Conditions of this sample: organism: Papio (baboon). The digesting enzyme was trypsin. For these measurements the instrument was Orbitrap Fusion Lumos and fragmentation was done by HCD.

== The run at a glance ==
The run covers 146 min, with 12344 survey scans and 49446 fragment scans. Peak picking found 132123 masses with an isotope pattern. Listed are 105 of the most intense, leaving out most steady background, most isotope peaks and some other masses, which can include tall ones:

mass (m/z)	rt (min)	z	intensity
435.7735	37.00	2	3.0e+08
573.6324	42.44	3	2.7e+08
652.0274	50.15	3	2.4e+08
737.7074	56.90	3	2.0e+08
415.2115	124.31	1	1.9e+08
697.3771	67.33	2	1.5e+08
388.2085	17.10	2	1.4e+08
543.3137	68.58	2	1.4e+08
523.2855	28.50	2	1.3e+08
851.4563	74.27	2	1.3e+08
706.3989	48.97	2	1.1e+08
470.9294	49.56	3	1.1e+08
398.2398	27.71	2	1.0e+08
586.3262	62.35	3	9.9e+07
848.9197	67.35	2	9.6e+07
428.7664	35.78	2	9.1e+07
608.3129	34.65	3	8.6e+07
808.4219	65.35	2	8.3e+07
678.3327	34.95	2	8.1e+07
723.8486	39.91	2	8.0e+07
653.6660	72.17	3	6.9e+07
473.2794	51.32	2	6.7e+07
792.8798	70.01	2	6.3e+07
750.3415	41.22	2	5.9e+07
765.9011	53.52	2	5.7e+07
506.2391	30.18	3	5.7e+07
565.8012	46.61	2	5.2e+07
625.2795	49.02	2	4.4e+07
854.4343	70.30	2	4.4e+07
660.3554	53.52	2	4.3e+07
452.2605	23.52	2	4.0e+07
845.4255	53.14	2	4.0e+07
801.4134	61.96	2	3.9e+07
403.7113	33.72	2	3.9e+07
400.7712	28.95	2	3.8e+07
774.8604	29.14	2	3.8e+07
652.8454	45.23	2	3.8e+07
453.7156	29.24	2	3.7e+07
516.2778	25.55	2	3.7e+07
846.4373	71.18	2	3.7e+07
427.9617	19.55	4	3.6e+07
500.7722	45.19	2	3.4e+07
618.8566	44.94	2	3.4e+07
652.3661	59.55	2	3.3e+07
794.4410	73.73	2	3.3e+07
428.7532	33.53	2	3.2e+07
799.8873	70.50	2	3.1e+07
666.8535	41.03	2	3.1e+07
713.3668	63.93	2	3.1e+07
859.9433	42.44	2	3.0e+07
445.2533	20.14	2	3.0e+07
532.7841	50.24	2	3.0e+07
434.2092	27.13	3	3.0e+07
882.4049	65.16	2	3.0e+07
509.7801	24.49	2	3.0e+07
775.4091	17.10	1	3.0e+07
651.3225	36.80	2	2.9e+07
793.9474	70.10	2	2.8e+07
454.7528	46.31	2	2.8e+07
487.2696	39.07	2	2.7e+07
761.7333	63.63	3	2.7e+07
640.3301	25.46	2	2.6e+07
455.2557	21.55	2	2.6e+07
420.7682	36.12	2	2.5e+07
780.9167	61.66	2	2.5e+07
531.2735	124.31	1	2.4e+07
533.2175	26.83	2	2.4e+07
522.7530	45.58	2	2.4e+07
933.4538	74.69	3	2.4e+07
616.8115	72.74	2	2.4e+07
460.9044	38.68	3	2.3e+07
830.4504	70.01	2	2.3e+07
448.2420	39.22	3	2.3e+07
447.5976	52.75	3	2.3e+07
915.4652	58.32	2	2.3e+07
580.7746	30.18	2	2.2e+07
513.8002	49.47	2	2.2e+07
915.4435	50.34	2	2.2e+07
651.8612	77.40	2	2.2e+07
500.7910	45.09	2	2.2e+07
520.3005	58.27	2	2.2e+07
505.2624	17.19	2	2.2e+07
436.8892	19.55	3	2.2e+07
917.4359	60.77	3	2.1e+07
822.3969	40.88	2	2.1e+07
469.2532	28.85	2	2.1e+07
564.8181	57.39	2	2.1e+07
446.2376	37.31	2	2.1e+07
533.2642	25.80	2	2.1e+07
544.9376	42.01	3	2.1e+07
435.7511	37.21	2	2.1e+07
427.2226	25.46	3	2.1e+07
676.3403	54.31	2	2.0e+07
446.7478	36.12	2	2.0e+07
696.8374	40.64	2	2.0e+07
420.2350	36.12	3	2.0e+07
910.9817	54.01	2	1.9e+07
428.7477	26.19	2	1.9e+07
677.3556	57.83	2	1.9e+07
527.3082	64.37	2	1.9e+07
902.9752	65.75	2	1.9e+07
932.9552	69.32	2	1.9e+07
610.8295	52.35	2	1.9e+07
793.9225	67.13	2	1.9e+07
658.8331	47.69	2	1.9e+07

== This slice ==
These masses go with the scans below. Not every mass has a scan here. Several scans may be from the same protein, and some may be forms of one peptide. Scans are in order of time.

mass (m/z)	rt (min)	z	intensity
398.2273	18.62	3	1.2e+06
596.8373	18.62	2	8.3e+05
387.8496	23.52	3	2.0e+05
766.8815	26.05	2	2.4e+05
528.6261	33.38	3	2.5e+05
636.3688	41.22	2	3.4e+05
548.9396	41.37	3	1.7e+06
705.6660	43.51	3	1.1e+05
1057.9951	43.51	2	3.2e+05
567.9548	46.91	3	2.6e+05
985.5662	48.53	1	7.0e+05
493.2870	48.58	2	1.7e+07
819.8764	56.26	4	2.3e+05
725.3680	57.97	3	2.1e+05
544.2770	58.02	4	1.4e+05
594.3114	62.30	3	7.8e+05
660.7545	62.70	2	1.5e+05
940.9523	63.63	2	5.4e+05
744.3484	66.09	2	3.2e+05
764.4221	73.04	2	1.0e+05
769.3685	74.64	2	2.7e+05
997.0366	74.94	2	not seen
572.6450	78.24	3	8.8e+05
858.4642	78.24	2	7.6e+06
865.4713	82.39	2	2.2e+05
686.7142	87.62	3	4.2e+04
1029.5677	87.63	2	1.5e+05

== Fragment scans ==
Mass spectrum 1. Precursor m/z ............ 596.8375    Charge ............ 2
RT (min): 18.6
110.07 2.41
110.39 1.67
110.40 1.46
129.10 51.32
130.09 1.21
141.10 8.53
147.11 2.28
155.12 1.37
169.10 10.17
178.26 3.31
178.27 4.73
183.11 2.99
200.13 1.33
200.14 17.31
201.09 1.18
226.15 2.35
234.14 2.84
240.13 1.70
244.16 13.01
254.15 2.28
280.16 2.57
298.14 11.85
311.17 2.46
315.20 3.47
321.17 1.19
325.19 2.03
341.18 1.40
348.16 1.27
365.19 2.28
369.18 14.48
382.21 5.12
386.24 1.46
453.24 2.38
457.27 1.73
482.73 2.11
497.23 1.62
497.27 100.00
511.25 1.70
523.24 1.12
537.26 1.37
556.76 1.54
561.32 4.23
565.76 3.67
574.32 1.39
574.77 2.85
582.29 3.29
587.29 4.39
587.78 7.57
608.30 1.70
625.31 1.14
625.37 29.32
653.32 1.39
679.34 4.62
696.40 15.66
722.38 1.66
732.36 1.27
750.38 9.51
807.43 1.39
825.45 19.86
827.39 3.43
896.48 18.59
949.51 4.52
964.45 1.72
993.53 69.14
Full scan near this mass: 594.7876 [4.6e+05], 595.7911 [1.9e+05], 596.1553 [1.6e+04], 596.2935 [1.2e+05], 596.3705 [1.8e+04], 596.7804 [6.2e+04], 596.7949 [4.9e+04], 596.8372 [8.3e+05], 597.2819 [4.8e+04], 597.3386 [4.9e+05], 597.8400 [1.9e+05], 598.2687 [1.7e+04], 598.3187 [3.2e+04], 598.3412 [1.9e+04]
Ion assignments: 147.11 (y1+ +K), 244.16 (y2+ +P), 315.20 (y3+ +A), 386.24 (y4+ +A), 457.27 (y5+ +A), 625.37 (y7+ +PA), 696.40 (y8+ +A), 825.45 (y9+ +E), 896.48 (y10+ +A), 993.53 (y11+ +P), 561.32 (y12++ +K), 200.14 (b2+ +AK), 497.27 (b5+ +PAE), 807.43 (b9+), 949.51 (b11+ +AA), 129.10 (y1-H2O+), 130.09 (y1-NH3+), 226.15 (y2-H2O+), 183.11 (b2-NH3+), 280.16 (b3-NH3+), 141.10 (int. PA-CO), 169.10 (int. PA), 201.09 (int. AE), 240.13 (int. APA), 298.14 (int. PAE), 311.17 (int. APAA), 369.18 (int. PAEA), 382.21 (int. PAAAA), 537.26 (int. PAEAPA)
Matches:
1) AKPAEAPAAAAPK (confident, 99%)

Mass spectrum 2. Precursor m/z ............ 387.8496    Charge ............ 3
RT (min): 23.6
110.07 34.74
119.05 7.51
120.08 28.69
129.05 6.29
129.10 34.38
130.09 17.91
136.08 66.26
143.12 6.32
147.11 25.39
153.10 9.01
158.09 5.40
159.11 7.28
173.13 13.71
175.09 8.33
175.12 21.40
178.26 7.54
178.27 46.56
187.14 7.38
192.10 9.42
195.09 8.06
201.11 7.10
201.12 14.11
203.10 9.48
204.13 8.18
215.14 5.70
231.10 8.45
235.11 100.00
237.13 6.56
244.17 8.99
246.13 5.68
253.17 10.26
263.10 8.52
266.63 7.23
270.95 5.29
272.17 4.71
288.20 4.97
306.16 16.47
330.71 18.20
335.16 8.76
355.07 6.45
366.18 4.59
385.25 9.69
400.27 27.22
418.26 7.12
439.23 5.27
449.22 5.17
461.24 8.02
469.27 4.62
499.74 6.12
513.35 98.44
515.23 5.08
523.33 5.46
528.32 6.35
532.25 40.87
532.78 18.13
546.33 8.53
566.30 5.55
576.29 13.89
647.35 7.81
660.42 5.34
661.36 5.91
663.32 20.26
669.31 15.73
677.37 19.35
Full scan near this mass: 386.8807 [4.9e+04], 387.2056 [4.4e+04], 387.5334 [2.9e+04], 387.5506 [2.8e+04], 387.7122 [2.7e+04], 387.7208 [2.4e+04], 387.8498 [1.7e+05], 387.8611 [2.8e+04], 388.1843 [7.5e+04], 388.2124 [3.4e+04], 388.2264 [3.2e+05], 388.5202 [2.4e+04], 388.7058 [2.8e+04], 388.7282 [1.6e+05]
Ion assignments: 175.12 (y1+ +R), 306.16 (y2+ +M), 532.25 (y4+ +PE), 266.63 (y4++), 669.31 (y5+ +H), 335.16 (y5++), 449.22 (y7++ +EV), 499.74 (y8++ +T), 158.09 (y1-NH3+), 515.23 (y4-NH3+), 366.18 (int. EVH), 110.07 (H immonium), 136.08 (Y immonium)
Matches:
1) YTEVHPEMR (confident, 99%)

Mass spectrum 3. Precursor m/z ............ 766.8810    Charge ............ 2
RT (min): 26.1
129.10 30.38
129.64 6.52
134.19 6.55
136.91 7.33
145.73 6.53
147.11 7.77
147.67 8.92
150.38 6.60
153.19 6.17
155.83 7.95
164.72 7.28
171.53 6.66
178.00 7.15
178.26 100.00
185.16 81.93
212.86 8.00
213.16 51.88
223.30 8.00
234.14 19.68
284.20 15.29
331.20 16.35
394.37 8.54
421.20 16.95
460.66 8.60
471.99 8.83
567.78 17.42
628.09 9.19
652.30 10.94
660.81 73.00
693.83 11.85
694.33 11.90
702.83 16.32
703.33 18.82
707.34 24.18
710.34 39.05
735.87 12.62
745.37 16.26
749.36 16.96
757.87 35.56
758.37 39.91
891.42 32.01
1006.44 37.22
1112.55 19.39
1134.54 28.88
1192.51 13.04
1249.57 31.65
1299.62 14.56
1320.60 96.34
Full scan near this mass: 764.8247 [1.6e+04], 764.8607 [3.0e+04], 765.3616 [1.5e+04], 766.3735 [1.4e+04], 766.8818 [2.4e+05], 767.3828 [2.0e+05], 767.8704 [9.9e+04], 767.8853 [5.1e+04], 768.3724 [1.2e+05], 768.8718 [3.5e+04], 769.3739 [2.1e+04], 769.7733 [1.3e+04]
Ion assignments: 147.11 (y1+ +K), 234.14 (y2+ +S), 1006.44 (y9+), 1134.54 (y10+ +K), 567.78 (y10++), 1249.57 (y11+ +D), 1320.60 (y12+ +A), 660.81 (y12++), 710.34 (y13++ +V), 213.16 (b2+ +IV), 284.20 (b3+ +A), 1299.62 (b12+), 693.83 (b13++ +S), 129.10 (y1-H2O+), 652.30 (y12-NH3++), 185.16 (a2+), 757.87 (parent-H2O++), 758.37 (parent-NH3++), 694.33 (b13++ M+1)
Matches:
1) IVADKDYSVTANSK and a sodium ion in place of a proton (+21.982 Da), position not fixed by the fragments (fairly confident, 90%)

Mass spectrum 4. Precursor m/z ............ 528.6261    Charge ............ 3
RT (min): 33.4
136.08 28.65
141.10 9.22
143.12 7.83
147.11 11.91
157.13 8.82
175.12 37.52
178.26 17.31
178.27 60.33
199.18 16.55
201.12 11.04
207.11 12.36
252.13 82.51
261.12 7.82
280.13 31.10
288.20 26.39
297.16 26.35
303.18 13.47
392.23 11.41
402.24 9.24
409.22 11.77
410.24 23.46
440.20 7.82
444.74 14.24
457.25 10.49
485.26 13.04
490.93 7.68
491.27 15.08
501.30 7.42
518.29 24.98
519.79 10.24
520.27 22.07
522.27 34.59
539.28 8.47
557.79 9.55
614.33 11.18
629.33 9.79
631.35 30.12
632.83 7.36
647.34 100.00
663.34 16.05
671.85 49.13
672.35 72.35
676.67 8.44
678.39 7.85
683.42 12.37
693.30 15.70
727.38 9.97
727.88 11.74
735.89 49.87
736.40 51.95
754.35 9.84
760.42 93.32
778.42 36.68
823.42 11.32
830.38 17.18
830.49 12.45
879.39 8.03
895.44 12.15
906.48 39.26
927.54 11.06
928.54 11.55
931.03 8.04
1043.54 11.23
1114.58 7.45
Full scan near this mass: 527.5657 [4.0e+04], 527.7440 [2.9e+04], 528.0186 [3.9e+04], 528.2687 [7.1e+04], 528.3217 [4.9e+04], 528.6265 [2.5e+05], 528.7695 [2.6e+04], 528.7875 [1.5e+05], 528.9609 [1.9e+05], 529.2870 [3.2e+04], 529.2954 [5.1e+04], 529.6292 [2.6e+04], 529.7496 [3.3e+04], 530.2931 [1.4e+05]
Ion assignments: 175.12 (y1+ +R), 303.18 (y2+ +Q), 402.24 (y3+ +V), 631.35 (y5+ +TQ), 778.42 (y6+ +F), 906.48 (y7+ +Q), 1043.54 (y8+ +H), 522.27 (y8++), 1114.58 (y9+ +A), 557.79 (y9++), 614.33 (y10++ +L), 671.85 (y11++ +D), 735.89 (y12++ +K), 490.93 (y12+++), 678.39 (b6+), 444.74 (y7-H2O++), 663.34 (y11-NH3++), 727.38 (y12-NH3++), 632.83 (b11-NH3++), 672.35 (y11++ M+1), 727.88 (y12-NH3++ M+1), 736.40 (y12++ M+1)
Matches:
1) IKDLAHQFTQVQR (confident, 99%)

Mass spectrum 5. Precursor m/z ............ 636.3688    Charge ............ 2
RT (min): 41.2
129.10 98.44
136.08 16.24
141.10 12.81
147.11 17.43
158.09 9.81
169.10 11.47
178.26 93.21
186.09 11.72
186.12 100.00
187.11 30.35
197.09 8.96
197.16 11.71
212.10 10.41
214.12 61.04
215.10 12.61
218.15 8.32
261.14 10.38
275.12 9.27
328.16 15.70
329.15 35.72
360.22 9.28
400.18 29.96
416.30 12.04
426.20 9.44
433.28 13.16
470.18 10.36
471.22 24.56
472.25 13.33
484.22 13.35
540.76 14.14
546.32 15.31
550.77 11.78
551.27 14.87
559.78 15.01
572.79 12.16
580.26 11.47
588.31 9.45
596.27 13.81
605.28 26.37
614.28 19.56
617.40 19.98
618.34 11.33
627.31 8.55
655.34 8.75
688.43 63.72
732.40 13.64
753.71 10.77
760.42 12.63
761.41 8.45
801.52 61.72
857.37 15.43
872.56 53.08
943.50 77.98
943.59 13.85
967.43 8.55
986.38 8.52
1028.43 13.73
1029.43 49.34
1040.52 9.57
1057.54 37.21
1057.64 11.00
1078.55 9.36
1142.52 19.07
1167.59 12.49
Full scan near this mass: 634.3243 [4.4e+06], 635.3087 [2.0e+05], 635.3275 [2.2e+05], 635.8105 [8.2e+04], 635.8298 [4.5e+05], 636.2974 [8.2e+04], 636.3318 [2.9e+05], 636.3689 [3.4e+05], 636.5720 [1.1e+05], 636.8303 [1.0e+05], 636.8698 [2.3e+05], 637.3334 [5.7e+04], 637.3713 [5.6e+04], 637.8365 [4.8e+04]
Ion assignments: 147.11 (y1+ +K), 433.28 (y3+ +K[Carbamidomethyl]T), 617.40 (y5+ +AI), 688.43 (y6+ +A), 801.52 (y7+ +I), 872.56 (y8+ +A), 943.59 (y9+ +A), 1057.64 (y10+ +N), 215.10 (b2+ +DV), 329.15 (b3+ +N), 400.18 (b4+ +A), 471.22 (b5+ +A), 655.34 (b7+ +IA), 129.10 (y1-H2O+), 197.09 (b2-H2O+), 187.11 (a2+)
Matches:
1) DVNAAIAAIK[Carbamidomethyl]TK (leaning, 70%)

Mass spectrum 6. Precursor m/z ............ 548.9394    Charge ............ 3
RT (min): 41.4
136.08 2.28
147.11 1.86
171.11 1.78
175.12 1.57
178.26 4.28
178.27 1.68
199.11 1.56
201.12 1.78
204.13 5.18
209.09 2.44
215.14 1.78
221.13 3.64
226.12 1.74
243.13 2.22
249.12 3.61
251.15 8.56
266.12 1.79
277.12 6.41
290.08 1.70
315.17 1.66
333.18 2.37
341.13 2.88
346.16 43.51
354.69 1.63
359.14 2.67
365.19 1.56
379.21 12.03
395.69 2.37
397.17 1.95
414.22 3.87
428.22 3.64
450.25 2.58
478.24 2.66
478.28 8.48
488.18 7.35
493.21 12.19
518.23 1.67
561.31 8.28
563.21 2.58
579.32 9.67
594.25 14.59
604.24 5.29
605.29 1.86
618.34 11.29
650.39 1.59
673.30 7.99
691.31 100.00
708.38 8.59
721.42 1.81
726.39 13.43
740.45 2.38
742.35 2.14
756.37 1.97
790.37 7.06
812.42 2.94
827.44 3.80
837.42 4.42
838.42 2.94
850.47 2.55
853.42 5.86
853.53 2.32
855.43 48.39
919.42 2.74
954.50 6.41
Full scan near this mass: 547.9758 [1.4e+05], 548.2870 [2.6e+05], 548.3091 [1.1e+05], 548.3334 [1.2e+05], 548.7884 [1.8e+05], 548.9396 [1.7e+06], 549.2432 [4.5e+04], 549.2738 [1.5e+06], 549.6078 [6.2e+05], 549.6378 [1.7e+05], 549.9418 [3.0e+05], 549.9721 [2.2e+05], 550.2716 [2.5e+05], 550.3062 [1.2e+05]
Ion assignments: 147.11 (y1+ +K), 204.13 (y2+ +G), 333.18 (y3+ +E), 493.21 (y4+ +C[Carbamidomethyl]), 594.25 (y5+ +T), 691.31 (y6+ +P), 346.16 (y6++), 790.37 (y7+ +V), 395.69 (y7++), 919.42 (y8+ +E), 251.15 (b2+ +LH), 379.21 (b3+ +Q), 478.28 (b4+ +V), 579.32 (b5+ +T), 726.39 (b6+ +F), 855.43 (b7+ +E), 428.22 (b7++), 954.50 (b8+ +V), 315.17 (y3-H2O+), 673.30 (y6-H2O+), 561.31 (b5-H2O+), 708.38 (b6-H2O+), 354.69 (b6-H2O++), 837.42 (b7-H2O+), 838.42 (b7-NH3+), 827.44 (a7+), 171.11 (int. PT-CO), 199.11 (int. PT), 201.12 (int. VT), 221.13 (int. TF-CO), 249.12 (int. TF), 266.12 (int. HQ), 277.12 (int. FE), 290.08 (int. C[Carbamidomethyl]E), 341.13 (int. PTC[Carbamidomethyl]-H2O), 359.14 (int. PTC[Carbamidomethyl]), 365.19 (int. HQV), 488.18 (int. PTC[Carbamidomethyl]E)
Matches:
1) LHQVTFEVPTC[Carbamidomethyl]EGK (confident, 99%)

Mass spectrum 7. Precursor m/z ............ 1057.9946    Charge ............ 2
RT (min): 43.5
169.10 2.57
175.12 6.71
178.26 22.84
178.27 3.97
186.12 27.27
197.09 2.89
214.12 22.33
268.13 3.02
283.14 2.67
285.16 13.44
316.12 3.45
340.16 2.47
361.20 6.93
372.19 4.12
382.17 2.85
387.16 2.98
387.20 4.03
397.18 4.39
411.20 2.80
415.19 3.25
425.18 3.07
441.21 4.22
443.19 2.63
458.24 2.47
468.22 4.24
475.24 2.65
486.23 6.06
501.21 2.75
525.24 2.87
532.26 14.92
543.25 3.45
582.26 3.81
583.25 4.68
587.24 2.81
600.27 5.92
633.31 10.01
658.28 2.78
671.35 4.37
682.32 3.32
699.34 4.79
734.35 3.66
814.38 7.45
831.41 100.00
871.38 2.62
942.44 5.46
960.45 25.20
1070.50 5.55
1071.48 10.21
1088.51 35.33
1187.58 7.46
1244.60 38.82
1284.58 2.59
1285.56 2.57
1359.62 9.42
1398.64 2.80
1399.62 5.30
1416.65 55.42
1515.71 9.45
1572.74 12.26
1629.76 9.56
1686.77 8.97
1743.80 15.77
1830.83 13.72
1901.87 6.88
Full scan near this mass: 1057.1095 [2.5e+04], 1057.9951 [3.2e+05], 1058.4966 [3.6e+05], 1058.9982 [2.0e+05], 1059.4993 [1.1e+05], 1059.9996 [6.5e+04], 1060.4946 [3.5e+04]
Ion assignments: 175.12 (y1+ +R), 361.20 (y2+ +W), 475.24 (y3+ +N), 532.26 (y4+ +G), 633.31 (y5+ +T), 734.35 (y6+ +T), 831.41 (y7+ +P), 960.45 (y8+ +E), 1088.51 (y9+ +Q), 1187.58 (y10+ +V), 1244.60 (y11+ +G), 1359.62 (y12+ +D), 1416.65 (y13+ +G), 1515.71 (y14+ +V), 1572.74 (y15+ +G), 1629.76 (y16+ +G), 1686.77 (y17+ +G), 1743.80 (y18+ +G), 1830.83 (y19+ +S), 1901.87 (y20+ +A), 214.12 (b2+ +NV), 285.16 (b3+ +A), 372.19 (b4+ +S), 486.23 (b6+ +GG), 543.25 (b7+ +G), 600.27 (b8+ +G), 699.34 (b9+ +V), 871.38 (b11+ +GD), 1284.58 (b15+), 814.38 (y7-NH3+), 942.44 (y8-H2O+), 1070.50 (y9-H2O+), 1071.48 (y9-NH3+), 1398.64 (y13-H2O+), 1399.62 (y13-NH3+), 197.09 (b2-NH3+), 268.13 (b3-NH3+), 411.20 (b5-H2O+), 468.22 (b6-H2O+), 525.24 (b7-H2O+), 582.26 (b8-H2O+), 583.25 (b8-NH3+), 682.32 (b9-NH3+), 186.12 (a2+), 458.24 (a6+), 671.35 (a9+)
Matches:
1) NVASGGGGVGDGVQEPTTGNWR (confident, 99%)

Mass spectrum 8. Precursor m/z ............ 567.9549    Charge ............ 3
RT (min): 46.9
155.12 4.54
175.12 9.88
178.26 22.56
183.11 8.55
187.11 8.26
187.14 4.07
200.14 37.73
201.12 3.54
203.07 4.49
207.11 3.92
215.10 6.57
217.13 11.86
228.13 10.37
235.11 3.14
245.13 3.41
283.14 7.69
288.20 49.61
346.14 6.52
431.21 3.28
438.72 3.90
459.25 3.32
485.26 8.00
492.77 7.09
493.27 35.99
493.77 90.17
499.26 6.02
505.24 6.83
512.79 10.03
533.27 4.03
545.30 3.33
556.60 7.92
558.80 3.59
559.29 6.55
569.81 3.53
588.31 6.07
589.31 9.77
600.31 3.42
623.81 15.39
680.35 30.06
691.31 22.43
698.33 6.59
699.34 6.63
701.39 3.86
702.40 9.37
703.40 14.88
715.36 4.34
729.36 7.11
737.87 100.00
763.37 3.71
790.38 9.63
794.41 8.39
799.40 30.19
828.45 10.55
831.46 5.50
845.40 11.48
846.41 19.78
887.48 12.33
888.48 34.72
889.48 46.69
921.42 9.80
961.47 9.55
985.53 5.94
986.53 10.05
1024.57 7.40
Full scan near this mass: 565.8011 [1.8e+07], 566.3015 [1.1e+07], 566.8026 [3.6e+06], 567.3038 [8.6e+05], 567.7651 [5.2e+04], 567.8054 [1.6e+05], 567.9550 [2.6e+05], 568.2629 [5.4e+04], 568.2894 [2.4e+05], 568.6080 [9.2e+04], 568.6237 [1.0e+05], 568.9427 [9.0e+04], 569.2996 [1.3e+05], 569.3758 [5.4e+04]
Ion assignments: 175.12 (y1+ +R), 499.26 (y4+ +NLN[Ammonia-loss]), 600.31 (y5+ +T), 763.37 (y6+ +Y), 961.47 (y8+ +PT), 559.29 (y9++ +R), 623.81 (y10++ +E), 680.35 (y11++ +I), 737.87 (y12++ +D), 794.41 (y13++ +L), 228.13 (b2+ +NL), 846.41 (y7-H2O+), 729.36 (y12-NH3++), 200.14 (a2+)
Matches:
1) NLDIERPTYTNLN[Ammonia-loss]R (doubtful, 35%)
2) NLDIERPTYTN[Ammonia-loss]LNR (doubtful, 35%)

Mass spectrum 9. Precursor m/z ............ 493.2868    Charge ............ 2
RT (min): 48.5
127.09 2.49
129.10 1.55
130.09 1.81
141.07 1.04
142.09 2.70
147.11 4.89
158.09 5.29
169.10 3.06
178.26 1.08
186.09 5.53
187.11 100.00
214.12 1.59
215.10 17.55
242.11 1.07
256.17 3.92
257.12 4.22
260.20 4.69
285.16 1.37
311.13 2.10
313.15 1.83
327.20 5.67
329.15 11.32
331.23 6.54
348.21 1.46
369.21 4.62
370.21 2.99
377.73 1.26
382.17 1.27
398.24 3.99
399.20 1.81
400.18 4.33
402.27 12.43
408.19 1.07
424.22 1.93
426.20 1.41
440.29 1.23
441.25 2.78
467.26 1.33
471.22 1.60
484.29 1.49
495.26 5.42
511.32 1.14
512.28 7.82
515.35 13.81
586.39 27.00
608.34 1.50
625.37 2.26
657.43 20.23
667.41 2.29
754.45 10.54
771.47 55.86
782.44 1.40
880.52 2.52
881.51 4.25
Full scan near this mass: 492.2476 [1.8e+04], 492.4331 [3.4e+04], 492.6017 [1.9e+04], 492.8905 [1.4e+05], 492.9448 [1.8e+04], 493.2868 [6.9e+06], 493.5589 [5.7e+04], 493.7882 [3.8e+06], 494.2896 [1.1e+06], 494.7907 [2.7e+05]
Ion assignments: 147.11 (y1+ +K), 260.20 (y2+ +I), 331.23 (y3+ +A), 402.27 (y4+ +A), 515.35 (y5+ +I), 586.39 (y6+ +A), 657.43 (y7+ +A), 771.47 (y8+ +N), 215.10 (b2+ +DV), 329.15 (b3+ +N), 400.18 (b4+ +A), 471.22 (b5+ +A), 129.10 (y1-H2O+), 130.09 (y1-NH3+), 754.45 (y8-NH3+), 377.73 (y8-NH3++), 311.13 (b3-H2O+), 382.17 (b4-H2O+), 187.11 (a2+), 484.29 (parent-H2O++), 158.09 (int. NA-CO), 186.09 (int. NA), 214.12 (int. VN), 256.17 (int. AAI), 257.12 (int. NAA), 285.16 (int. VNA), 327.20 (int. AAIA), 370.21 (int. NAAI)
Matches:
1) DVNAAIAAIK (confident, 99%)

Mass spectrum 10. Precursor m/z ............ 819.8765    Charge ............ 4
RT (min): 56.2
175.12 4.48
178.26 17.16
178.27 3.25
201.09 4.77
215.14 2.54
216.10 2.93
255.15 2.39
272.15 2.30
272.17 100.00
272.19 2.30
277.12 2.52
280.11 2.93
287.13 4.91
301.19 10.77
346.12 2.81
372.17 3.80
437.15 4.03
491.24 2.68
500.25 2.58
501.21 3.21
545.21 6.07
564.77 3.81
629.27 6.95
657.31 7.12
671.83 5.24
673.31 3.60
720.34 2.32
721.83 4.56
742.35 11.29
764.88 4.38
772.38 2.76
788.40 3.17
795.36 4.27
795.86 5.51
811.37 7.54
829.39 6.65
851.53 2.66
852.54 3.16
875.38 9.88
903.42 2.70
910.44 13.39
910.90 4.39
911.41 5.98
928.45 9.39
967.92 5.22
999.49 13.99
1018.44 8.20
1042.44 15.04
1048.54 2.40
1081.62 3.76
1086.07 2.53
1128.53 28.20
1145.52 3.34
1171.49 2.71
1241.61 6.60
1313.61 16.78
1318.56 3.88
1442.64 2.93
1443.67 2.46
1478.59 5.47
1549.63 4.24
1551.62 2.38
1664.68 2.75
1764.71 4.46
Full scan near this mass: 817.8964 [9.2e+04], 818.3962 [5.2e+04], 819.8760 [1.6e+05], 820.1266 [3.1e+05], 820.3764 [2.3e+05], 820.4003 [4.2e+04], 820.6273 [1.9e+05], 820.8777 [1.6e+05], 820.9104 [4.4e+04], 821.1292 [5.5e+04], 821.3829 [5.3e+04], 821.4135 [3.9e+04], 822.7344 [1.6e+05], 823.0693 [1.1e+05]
Ion assignments: 175.12 (y1+ +R), 272.17 (y2+ +P), 657.31 (y5+ +KC[Carbamidomethyl]D[Dehydrated]), 903.42 (y7+ +M[Oxidation]V), 1145.52 (y9+ +NQ), 1313.61 (y11+ +PA), 1442.64 (y12+ +E), 721.83 (y12++), 795.36 (y13++ +F), 875.38 (y14++ +C[Carbamidomethyl]), 910.90 (y15++ +A), 967.92 (y16++ +N), 1018.44 (y17++ +T), 372.17 (b3+ +AYH), 501.21 (b4+ +E), 629.27 (b5+ +Q), 742.35 (b6+ +L), 829.39 (b7+ +S), 928.45 (b8+ +V), 999.49 (b9+ +A), 500.25 (b9++), 1128.53 (b10+ +E), 564.77 (b10++), 1241.61 (b11+ +I), 671.83 (b12++ +T), 255.15 (y2-NH3+), 811.37 (b7-H2O+), 910.44 (b8-H2O+), 491.24 (b9-H2O++), 720.34 (b13-NH3++), 201.09 (int. AE), 215.14 (int. IT), 216.10 (int. TN), 277.12 (int. FE), 287.13 (int. TNA), 346.12 (int. NAC[Carbamidomethyl]), 437.15 (int. C[Carbamidomethyl]FE), 795.86 (y13++ M+1)
Matches:
1) AYHEQLSVAEITNAC[Carbamidomethyl]FEPANQM[Oxidation]VKC[Carbamidomethyl]D[Dehydrated]PR (leaning, 75%)

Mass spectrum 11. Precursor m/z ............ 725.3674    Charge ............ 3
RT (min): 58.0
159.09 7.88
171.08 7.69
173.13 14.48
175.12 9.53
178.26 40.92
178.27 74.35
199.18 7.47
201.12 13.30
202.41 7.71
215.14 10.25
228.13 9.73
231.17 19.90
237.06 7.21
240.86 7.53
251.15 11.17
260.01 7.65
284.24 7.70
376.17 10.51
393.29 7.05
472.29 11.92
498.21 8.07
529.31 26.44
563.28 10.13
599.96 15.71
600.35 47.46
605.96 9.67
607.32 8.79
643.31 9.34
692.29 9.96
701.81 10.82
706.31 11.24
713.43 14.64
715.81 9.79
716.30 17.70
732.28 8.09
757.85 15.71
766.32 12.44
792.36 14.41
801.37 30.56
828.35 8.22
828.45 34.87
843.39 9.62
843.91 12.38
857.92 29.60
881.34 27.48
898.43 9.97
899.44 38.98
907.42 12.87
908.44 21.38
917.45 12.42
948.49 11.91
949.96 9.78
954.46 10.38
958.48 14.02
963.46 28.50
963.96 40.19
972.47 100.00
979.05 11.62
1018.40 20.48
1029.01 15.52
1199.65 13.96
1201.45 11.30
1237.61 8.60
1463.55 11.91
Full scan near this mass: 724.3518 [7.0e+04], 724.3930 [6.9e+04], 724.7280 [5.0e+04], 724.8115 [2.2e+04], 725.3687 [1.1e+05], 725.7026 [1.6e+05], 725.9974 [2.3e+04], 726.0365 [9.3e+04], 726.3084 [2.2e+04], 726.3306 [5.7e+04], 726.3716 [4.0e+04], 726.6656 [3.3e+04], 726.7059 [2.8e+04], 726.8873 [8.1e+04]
Ion assignments: 231.17 (y2+ +IV), 766.32 (b6+), 881.34 (b7+ +D), 1018.40 (b8+ +H), 757.85 (b13++), 801.37 (b14++ +S), 857.92 (b15++ +L), 908.44 (b16++ +T), 972.47 (b17++ +Q), 1029.01 (b18++ +I), 792.36 (b14-H2O++), 899.44 (b16-H2O++), 963.46 (b17-H2O++), 963.96 (b17-NH3++)
Matches:
1) TMDRFDDHKGPTISLTQIV (confident, 99%)
Another precursor seems to contribute: EHINLGC[Carbamidomethyl]DM[Oxidation]DFDIAGPSIR/3 at m/z 726.00, with 175.12 (y1+), 472.29 (y4+), 529.31 (y5+), 600.35 (y6+), 607.32 (b5+), 713.43 (y7+), 828.45 (y8+), 1201.45 (b10+), 1463.55 (b12+)

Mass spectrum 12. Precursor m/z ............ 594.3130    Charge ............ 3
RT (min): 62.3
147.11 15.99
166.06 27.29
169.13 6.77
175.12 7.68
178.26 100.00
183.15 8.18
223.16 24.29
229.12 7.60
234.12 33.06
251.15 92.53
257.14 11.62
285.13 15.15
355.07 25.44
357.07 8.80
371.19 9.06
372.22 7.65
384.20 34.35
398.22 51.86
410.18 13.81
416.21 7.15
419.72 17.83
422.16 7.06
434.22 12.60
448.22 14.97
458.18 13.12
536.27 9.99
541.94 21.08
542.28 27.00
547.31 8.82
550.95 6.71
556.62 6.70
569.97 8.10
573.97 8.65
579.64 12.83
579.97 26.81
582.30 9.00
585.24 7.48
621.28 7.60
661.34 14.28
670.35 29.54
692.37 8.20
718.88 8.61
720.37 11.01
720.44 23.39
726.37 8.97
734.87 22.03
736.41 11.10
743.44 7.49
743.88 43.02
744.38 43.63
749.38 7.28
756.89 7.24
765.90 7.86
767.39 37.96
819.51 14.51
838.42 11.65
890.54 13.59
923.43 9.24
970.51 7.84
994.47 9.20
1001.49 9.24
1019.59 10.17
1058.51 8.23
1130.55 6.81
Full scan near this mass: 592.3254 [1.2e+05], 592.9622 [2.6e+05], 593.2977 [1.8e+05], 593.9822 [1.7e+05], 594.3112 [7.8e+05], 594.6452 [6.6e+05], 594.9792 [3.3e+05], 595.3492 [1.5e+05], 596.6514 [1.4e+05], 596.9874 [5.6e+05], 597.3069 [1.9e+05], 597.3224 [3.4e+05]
Ion assignments: 147.11 (y1+ +K), 458.18 (y4+ +SAE[Cation:Al]), 767.39 (y7+ +PVI), 384.20 (y7++), 838.42 (y8+ +A), 419.72 (y8++), 1001.49 (y9+ +Y), 251.15 (b2+ +IH), 398.22 (b3+ +F), 749.38 (y7-H2O+), 756.89 (y14-H2O++), 223.16 (a2+), 621.28 (int. PVISAE[Cation:Al])
Matches:
1) IHFPLATYAPVISAEK, carrying an aluminium ion in place of three protons (+23.958 Da) at an undetermined site (fairly confident, 90%)

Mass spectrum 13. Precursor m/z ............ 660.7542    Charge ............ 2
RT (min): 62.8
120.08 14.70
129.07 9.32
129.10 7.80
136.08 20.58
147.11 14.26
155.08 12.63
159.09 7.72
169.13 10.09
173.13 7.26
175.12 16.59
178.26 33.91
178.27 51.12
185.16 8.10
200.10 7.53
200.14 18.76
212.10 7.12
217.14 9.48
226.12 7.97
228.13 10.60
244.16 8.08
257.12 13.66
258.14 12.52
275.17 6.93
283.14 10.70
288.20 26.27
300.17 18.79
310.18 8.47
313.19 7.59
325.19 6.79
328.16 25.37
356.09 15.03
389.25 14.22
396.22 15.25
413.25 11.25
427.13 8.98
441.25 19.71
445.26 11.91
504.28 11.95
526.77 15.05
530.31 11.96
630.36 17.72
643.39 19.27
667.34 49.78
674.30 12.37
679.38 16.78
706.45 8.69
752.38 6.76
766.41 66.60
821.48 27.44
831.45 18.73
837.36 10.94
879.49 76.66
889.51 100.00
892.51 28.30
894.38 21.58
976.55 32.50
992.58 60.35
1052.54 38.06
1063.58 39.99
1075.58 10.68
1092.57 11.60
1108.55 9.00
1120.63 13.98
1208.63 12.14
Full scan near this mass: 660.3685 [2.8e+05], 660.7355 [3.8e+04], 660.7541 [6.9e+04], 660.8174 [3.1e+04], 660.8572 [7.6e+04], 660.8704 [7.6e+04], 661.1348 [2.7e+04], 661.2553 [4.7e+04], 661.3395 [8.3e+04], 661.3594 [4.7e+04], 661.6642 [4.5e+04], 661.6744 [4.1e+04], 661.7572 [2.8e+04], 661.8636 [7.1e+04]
Ion assignments: 147.11 (y1+ +K), 674.30 (y5+), 837.36 (y6+ +Y), 894.38 (y7+ +G), 356.09 (b3+ +C[Pyro-carbamidomethyl]DP), 427.13 (b4+ +A), 129.10 (y1-H2O+), 120.08 (F immonium), 136.08 (Y immonium)
Matches:
1) C[Pyro-carbamidomethyl]DPAGYYC[Carbamidomethyl]GFK (tentative, 40%)

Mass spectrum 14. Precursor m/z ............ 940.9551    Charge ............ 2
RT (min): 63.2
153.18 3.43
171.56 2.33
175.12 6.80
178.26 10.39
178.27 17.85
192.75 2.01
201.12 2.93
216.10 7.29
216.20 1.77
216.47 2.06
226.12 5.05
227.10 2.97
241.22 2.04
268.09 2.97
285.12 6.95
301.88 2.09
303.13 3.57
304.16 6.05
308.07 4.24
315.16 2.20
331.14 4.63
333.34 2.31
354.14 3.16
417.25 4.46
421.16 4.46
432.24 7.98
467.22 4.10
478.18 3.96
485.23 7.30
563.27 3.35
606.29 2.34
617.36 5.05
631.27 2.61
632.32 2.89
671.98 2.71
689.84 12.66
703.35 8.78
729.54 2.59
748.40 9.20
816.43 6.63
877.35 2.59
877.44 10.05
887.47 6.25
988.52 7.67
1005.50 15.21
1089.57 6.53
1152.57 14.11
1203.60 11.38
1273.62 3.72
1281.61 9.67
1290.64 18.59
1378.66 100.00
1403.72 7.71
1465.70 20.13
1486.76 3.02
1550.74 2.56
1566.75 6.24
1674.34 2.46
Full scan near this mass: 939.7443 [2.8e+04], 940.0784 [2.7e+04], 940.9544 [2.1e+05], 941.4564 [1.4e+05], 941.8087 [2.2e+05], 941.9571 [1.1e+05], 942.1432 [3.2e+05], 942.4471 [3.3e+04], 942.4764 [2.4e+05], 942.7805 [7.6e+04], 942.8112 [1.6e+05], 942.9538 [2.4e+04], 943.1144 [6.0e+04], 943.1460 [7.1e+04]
Ion assignments: no assignments
Matches: no peptide assigned

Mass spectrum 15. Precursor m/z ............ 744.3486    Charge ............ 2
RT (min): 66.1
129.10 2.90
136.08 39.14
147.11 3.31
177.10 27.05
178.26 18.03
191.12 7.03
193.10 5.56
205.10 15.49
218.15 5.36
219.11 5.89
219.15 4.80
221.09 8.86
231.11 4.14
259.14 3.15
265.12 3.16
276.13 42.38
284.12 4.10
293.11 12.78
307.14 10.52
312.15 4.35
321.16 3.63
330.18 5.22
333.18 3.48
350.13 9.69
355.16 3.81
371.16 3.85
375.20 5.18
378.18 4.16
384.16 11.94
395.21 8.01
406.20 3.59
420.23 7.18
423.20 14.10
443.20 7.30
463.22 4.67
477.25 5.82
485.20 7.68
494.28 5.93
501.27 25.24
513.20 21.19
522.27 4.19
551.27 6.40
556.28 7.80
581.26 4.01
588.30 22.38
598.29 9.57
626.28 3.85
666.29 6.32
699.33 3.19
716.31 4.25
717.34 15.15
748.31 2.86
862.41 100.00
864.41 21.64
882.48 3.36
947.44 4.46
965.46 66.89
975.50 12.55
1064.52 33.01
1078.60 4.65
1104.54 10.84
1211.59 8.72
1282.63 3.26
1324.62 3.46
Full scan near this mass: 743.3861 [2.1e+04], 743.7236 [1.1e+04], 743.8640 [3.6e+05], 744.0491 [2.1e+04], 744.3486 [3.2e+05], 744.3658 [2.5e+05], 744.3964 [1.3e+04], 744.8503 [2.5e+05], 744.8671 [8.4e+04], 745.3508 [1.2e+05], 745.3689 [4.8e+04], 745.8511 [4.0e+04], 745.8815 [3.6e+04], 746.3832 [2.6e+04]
Ion assignments: 147.11 (y1+ +K), 307.14 (y2+ +C[Carbamidomethyl]), 420.23 (y3+ +L), 551.27 (y4+ +M), 666.29 (y5+ +D), 862.41 (y7+ +PV), 975.50 (y8+ +I), 1104.54 (y9+ +E), 1324.62 (y11+ +GY), 221.09 (b2+ +YG), 384.16 (b3+ +Y), 513.20 (b4+ +E), 626.28 (b5+ +I), 129.10 (y1-H2O+), 423.20 (y7-NH3++), 193.10 (a2+), 485.20 (a4+), 598.29 (a5+), 312.15 (int. PVD), 350.13 (int. GYE), 406.20 (int. YEI), 443.20 (int. PVDM), 463.22 (int. GYEI), 556.28 (int. PVDML), 716.31 (int. PVDMLC[Carbamidomethyl]), 136.08 (Y immonium)
Matches:
1) YGYEIPVDMLC[Carbamidomethyl]K (confident, 99%)

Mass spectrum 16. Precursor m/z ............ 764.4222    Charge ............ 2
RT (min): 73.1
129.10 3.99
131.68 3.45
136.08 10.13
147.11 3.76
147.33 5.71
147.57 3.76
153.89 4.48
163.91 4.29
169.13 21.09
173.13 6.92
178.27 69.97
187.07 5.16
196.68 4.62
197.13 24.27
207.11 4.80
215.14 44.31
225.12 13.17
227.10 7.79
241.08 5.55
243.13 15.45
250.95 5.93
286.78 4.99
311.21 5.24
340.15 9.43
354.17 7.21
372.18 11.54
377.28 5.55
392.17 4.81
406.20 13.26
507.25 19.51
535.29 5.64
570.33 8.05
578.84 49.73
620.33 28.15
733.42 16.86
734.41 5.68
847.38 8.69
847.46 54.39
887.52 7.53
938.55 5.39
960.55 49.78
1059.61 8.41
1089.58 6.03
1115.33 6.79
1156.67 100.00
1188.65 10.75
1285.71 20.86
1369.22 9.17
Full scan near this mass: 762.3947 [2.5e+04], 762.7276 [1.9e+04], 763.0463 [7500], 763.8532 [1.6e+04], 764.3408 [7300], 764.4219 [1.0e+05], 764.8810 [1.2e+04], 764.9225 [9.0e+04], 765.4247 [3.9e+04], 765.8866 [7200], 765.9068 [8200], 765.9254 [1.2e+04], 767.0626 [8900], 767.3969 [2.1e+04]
Ion assignments: 406.20 (y4+), 507.25 (y5+ +T), 620.33 (y6+ +L), 733.42 (y7+ +L), 847.46 (y8+ +N), 960.55 (y9+ +L), 1059.61 (y10+ +V), 1156.67 (y11+ +P), 578.84 (y11++), 1285.71 (y12+ +E), 243.13 (b2+ +EI), 372.18 (b3+ +E), 570.33 (y11-NH3++), 225.12 (b2-H2O+), 354.17 (b3-H2O+), 215.14 (a2+), 169.13 (int. PV-CO), 197.13 (int. PV), 227.10 (int. EP)
Matches:
1) EIEPVLNLLTSGSR (confident, 99%)

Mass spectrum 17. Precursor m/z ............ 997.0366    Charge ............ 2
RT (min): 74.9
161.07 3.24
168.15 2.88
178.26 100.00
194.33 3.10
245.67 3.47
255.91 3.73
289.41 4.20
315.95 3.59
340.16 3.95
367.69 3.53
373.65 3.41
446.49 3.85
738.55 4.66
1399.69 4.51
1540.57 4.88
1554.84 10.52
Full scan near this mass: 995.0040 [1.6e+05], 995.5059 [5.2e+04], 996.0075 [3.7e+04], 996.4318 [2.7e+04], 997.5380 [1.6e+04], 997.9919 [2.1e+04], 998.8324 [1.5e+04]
Ion assignments: no assignments
Matches: no confident match

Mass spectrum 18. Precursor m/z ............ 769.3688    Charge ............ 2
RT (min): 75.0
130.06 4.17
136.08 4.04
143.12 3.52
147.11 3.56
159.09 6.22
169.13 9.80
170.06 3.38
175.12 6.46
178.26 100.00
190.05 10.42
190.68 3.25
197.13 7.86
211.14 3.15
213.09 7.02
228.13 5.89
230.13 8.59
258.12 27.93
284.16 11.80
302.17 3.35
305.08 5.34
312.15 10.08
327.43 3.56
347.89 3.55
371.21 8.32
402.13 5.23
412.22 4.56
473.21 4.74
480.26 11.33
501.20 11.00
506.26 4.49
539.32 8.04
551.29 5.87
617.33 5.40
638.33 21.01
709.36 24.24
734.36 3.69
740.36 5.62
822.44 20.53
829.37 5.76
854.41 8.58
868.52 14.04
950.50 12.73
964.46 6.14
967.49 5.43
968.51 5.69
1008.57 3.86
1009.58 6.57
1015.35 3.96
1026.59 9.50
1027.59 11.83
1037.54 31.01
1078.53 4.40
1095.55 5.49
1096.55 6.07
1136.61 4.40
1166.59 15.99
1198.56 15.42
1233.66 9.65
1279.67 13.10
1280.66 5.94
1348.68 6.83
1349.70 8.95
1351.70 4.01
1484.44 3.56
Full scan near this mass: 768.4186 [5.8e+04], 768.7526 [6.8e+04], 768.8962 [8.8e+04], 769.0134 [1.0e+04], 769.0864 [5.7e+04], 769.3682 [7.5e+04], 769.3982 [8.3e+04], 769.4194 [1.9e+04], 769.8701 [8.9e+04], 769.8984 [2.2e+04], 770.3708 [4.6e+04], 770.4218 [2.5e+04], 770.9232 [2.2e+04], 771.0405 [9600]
Ion assignments: 175.12 (y1+ +R), 480.26 (y4+ +GTF), 551.29 (y5+ +A), 638.33 (y6+ +S), 709.36 (y7+ +A), 822.44 (y8+ +L), 950.50 (y9+ +Q), 1037.54 (y10+ +S), 1136.61 (y11+ +V), 1233.66 (y12+ +P), 617.33 (y12++), 1348.68 (y13+ +D), 190.05 (b1+ +[Acetyl]-M[Oxidation]), 305.08 (b2+ +D), 402.13 (b3+ +P), 501.20 (b4+ +V), 829.37 (b7+ +SQL), 473.21 (a4+), 284.16 (int. PVS), 312.15 (int. DPV), 412.22 (int. PVSQ)
Matches:
1) [Acetyl]-M[Oxidation]DPVSQLASAGTFR (confident, 99%)
Another precursor seems to contribute: WAIAQLNYADMLK/2 at m/z 768.90, with 147.11 (y1+), 258.12 (b2+), 371.21 (b3+), 506.26 (y4+), 740.36 (y6+), 854.41 (y7+), 967.49 (y8+), 1095.55 (y9+), 1166.59 (y10+), 1279.67 (y11+)

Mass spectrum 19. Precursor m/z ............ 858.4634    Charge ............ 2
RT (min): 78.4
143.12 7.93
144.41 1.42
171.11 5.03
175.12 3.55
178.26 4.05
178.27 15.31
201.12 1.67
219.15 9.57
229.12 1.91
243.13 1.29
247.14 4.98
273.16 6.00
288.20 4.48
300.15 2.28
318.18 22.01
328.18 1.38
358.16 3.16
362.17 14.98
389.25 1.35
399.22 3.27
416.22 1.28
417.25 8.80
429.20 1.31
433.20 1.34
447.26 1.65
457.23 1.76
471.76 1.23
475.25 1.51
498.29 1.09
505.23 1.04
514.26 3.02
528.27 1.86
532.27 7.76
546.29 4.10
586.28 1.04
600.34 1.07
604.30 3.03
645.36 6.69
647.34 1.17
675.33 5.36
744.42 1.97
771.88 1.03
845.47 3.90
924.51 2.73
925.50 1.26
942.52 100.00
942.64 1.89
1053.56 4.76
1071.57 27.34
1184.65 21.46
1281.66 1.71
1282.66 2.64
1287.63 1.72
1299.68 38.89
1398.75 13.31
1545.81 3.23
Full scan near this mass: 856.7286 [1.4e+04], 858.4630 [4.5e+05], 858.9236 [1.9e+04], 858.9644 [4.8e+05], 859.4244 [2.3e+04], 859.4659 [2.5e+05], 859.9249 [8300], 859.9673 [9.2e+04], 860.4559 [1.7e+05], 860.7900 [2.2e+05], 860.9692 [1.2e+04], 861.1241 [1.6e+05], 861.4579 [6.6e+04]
Ion assignments: 175.12 (y1+ +R), 288.20 (y2+ +I), 744.42 (y6+), 845.47 (y7+ +T), 942.52 (y8+ +P), 471.76 (y8++), 1398.75 (y12+), 1545.81 (y13+ +F), 171.11 (b2+ +AV), 318.18 (b3+ +F), 417.25 (b4+ +V), 532.27 (b5+ +D), 645.36 (b6+ +L), 1071.57 (b10+), 1184.65 (b11+ +I), 1299.68 (b12+ +D), 924.51 (y8-H2O+), 925.50 (y8-NH3+), 1282.66 (y11-NH3+), 514.26 (b5-H2O+), 1053.56 (b10-H2O+), 1281.66 (b12-H2O+), 143.12 (a2+), 389.25 (a4+), 201.12 (int. TV), 219.15 (int. VF-CO), 229.12 (int. DL), 243.13 (int. LE), 247.14 (int. VF), 328.18 (int. VDL), 358.16 (int. DLE), 362.17 (int. FVD), 457.23 (int. VDLE), 475.25 (int. FVDL)
Matches:
1) AVFVDLEPTVIDEIR (confident, 99%)

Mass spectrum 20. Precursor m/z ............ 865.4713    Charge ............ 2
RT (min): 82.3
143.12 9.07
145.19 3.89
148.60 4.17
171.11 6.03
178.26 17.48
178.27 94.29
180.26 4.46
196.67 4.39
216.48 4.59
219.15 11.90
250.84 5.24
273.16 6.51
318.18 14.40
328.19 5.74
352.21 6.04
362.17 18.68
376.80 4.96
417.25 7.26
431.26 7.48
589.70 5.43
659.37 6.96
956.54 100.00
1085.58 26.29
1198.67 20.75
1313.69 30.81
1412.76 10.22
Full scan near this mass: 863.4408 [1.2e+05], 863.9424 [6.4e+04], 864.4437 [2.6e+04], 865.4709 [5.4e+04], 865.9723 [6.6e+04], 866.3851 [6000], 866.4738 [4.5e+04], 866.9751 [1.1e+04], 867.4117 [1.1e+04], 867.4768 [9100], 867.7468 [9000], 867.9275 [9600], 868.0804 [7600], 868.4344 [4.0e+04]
Ion assignments: no assignments
Matches: none found

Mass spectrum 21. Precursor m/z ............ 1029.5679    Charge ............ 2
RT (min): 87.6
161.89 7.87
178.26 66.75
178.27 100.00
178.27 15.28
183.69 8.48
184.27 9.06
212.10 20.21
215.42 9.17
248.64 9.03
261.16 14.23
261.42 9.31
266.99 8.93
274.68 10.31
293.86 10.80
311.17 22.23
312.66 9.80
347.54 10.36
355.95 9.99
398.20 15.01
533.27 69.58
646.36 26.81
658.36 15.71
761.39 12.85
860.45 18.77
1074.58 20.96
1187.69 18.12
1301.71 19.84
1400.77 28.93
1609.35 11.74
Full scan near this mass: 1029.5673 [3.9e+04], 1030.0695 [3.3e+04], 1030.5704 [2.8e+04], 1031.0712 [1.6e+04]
Ion assignments: 533.27 (y5+), 646.36 (y6+ +L), 761.39 (y7+ +D), 860.45 (y8+ +V), 1074.58 (y10+ +TL), 1187.69 (y11+ +L), 1301.71 (y12+ +N), 1400.77 (y13+ +V), 261.16 (b2+ +IF), 658.36 (b6+), 212.10 (int. PN), 311.17 (int. PNV), 398.20 (int. SPNV)
Matches:
1) IFSPNVVNLTLVDLPGMTK (confident, 99%)

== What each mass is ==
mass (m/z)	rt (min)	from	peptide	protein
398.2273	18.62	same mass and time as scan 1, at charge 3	AKPAEAPAAAAPK	DLST
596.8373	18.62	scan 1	AKPAEAPAAAAPK	DLST
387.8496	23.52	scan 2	YTEVHPEMR	CD38
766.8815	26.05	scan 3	IVADKDYSVTANSK with a sodium ion in place of a proton (+21.982 Da); the site is not settled	LDHB
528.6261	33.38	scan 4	IKDLAHQFTQVQR	CD38
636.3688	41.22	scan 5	DVNAAIAAIK[Carbamidomethyl]TK (uncertain)	a variant or close relative of Tubulin alpha chain (A0A096P3B3), if the peptide is right
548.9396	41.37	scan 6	LHQVTFEVPTC[Carbamidomethyl]EGK	SYNPR
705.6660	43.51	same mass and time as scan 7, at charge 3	NVASGGGGVGDGVQEPTTGNWR	DNM1L
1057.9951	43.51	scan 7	NVASGGGGVGDGVQEPTTGNWR	DNM1L
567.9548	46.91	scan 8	NLDIERPTYTNLN[Ammonia-loss]R (only a guess)	Tubulin alpha chain (A0A096P3B3), if the peptide is right
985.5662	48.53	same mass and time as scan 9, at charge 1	DVNAAIAAIK	a variant or close relative of Tubulin alpha chain (A0A096P3B3)
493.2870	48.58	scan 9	DVNAAIAAIK	a variant or close relative of Tubulin alpha chain (A0A096P3B3)
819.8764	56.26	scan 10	AYHEQLSVAEITNAC[Carbamidomethyl]FEPANQM[Oxidation]VKC[Carbamidomethyl]D[Dehydrated]PR (uncertain)	Tubulin alpha chain (A0A096P3B3), if the peptide is right
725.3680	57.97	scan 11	TMDRFDDHKGPTISLTQIV	ATP6AP1
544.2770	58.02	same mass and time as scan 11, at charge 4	TMDRFDDHKGPTISLTQIV	ATP6AP1
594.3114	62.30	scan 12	IHFPLATYAPVISAEK with an aluminium ion in place of three protons (+23.958 Da) (unlocalised)	Tubulin alpha chain (A0A096P3B3)
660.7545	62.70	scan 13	C[Pyro-carbamidomethyl]DPAGYYC[Carbamidomethyl]GFK (only a guess)	PSMA6, if the peptide is right
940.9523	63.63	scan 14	unknown	-
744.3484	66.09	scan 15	YGYEIPVDMLC[Carbamidomethyl]K	PSMA6
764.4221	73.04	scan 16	EIEPVLNLLTSGSR	NOS1
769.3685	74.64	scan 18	[Acetyl]-M[Oxidation]DPVSQLASAGTFR	SYNPR
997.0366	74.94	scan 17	unknown	-
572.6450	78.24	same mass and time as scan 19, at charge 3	AVFVDLEPTVIDEIR	a variant or close relative of Tubulin alpha chain (A0A096P3B3)
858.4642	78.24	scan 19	AVFVDLEPTVIDEIR	a variant or close relative of Tubulin alpha chain (A0A096P3B3)
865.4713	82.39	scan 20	unknown	-
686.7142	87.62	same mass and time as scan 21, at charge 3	IFSPNVVNLTLVDLPGMTK	DNM1L
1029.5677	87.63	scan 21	IFSPNVVNLTLVDLPGMTK	DNM1L

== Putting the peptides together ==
- Scans 2 and 4: 2 peptides of ADP-ribosyl cyclase/cyclic ADP-ribose hydrolase 1 (CD38, A0A096NZG8, Papio anubis). These scans cover residues 71-79 and 129-141 of its 319 residues.
- Scans 6 and 18: 2 peptides of Synaptoporin (SYNPR, A0A2I3MHF0, Papio anubis). These scans cover residues 1-14 and 71-84 of its 285 residues.
- Scans 7 and 21: 2 peptides of Dynamin-1-like protein (DNM1L, A0A096NYR0, Papio anubis). These scans cover residues 147-165 and 582-603 of its 749 residues.
- Scans 9, 12 and 19: 3 peptides of Tubulin alpha chain (A0A096P3B3, Papio anubis) or of its close relatives. Scans 5, 8 and 10 may belong here too.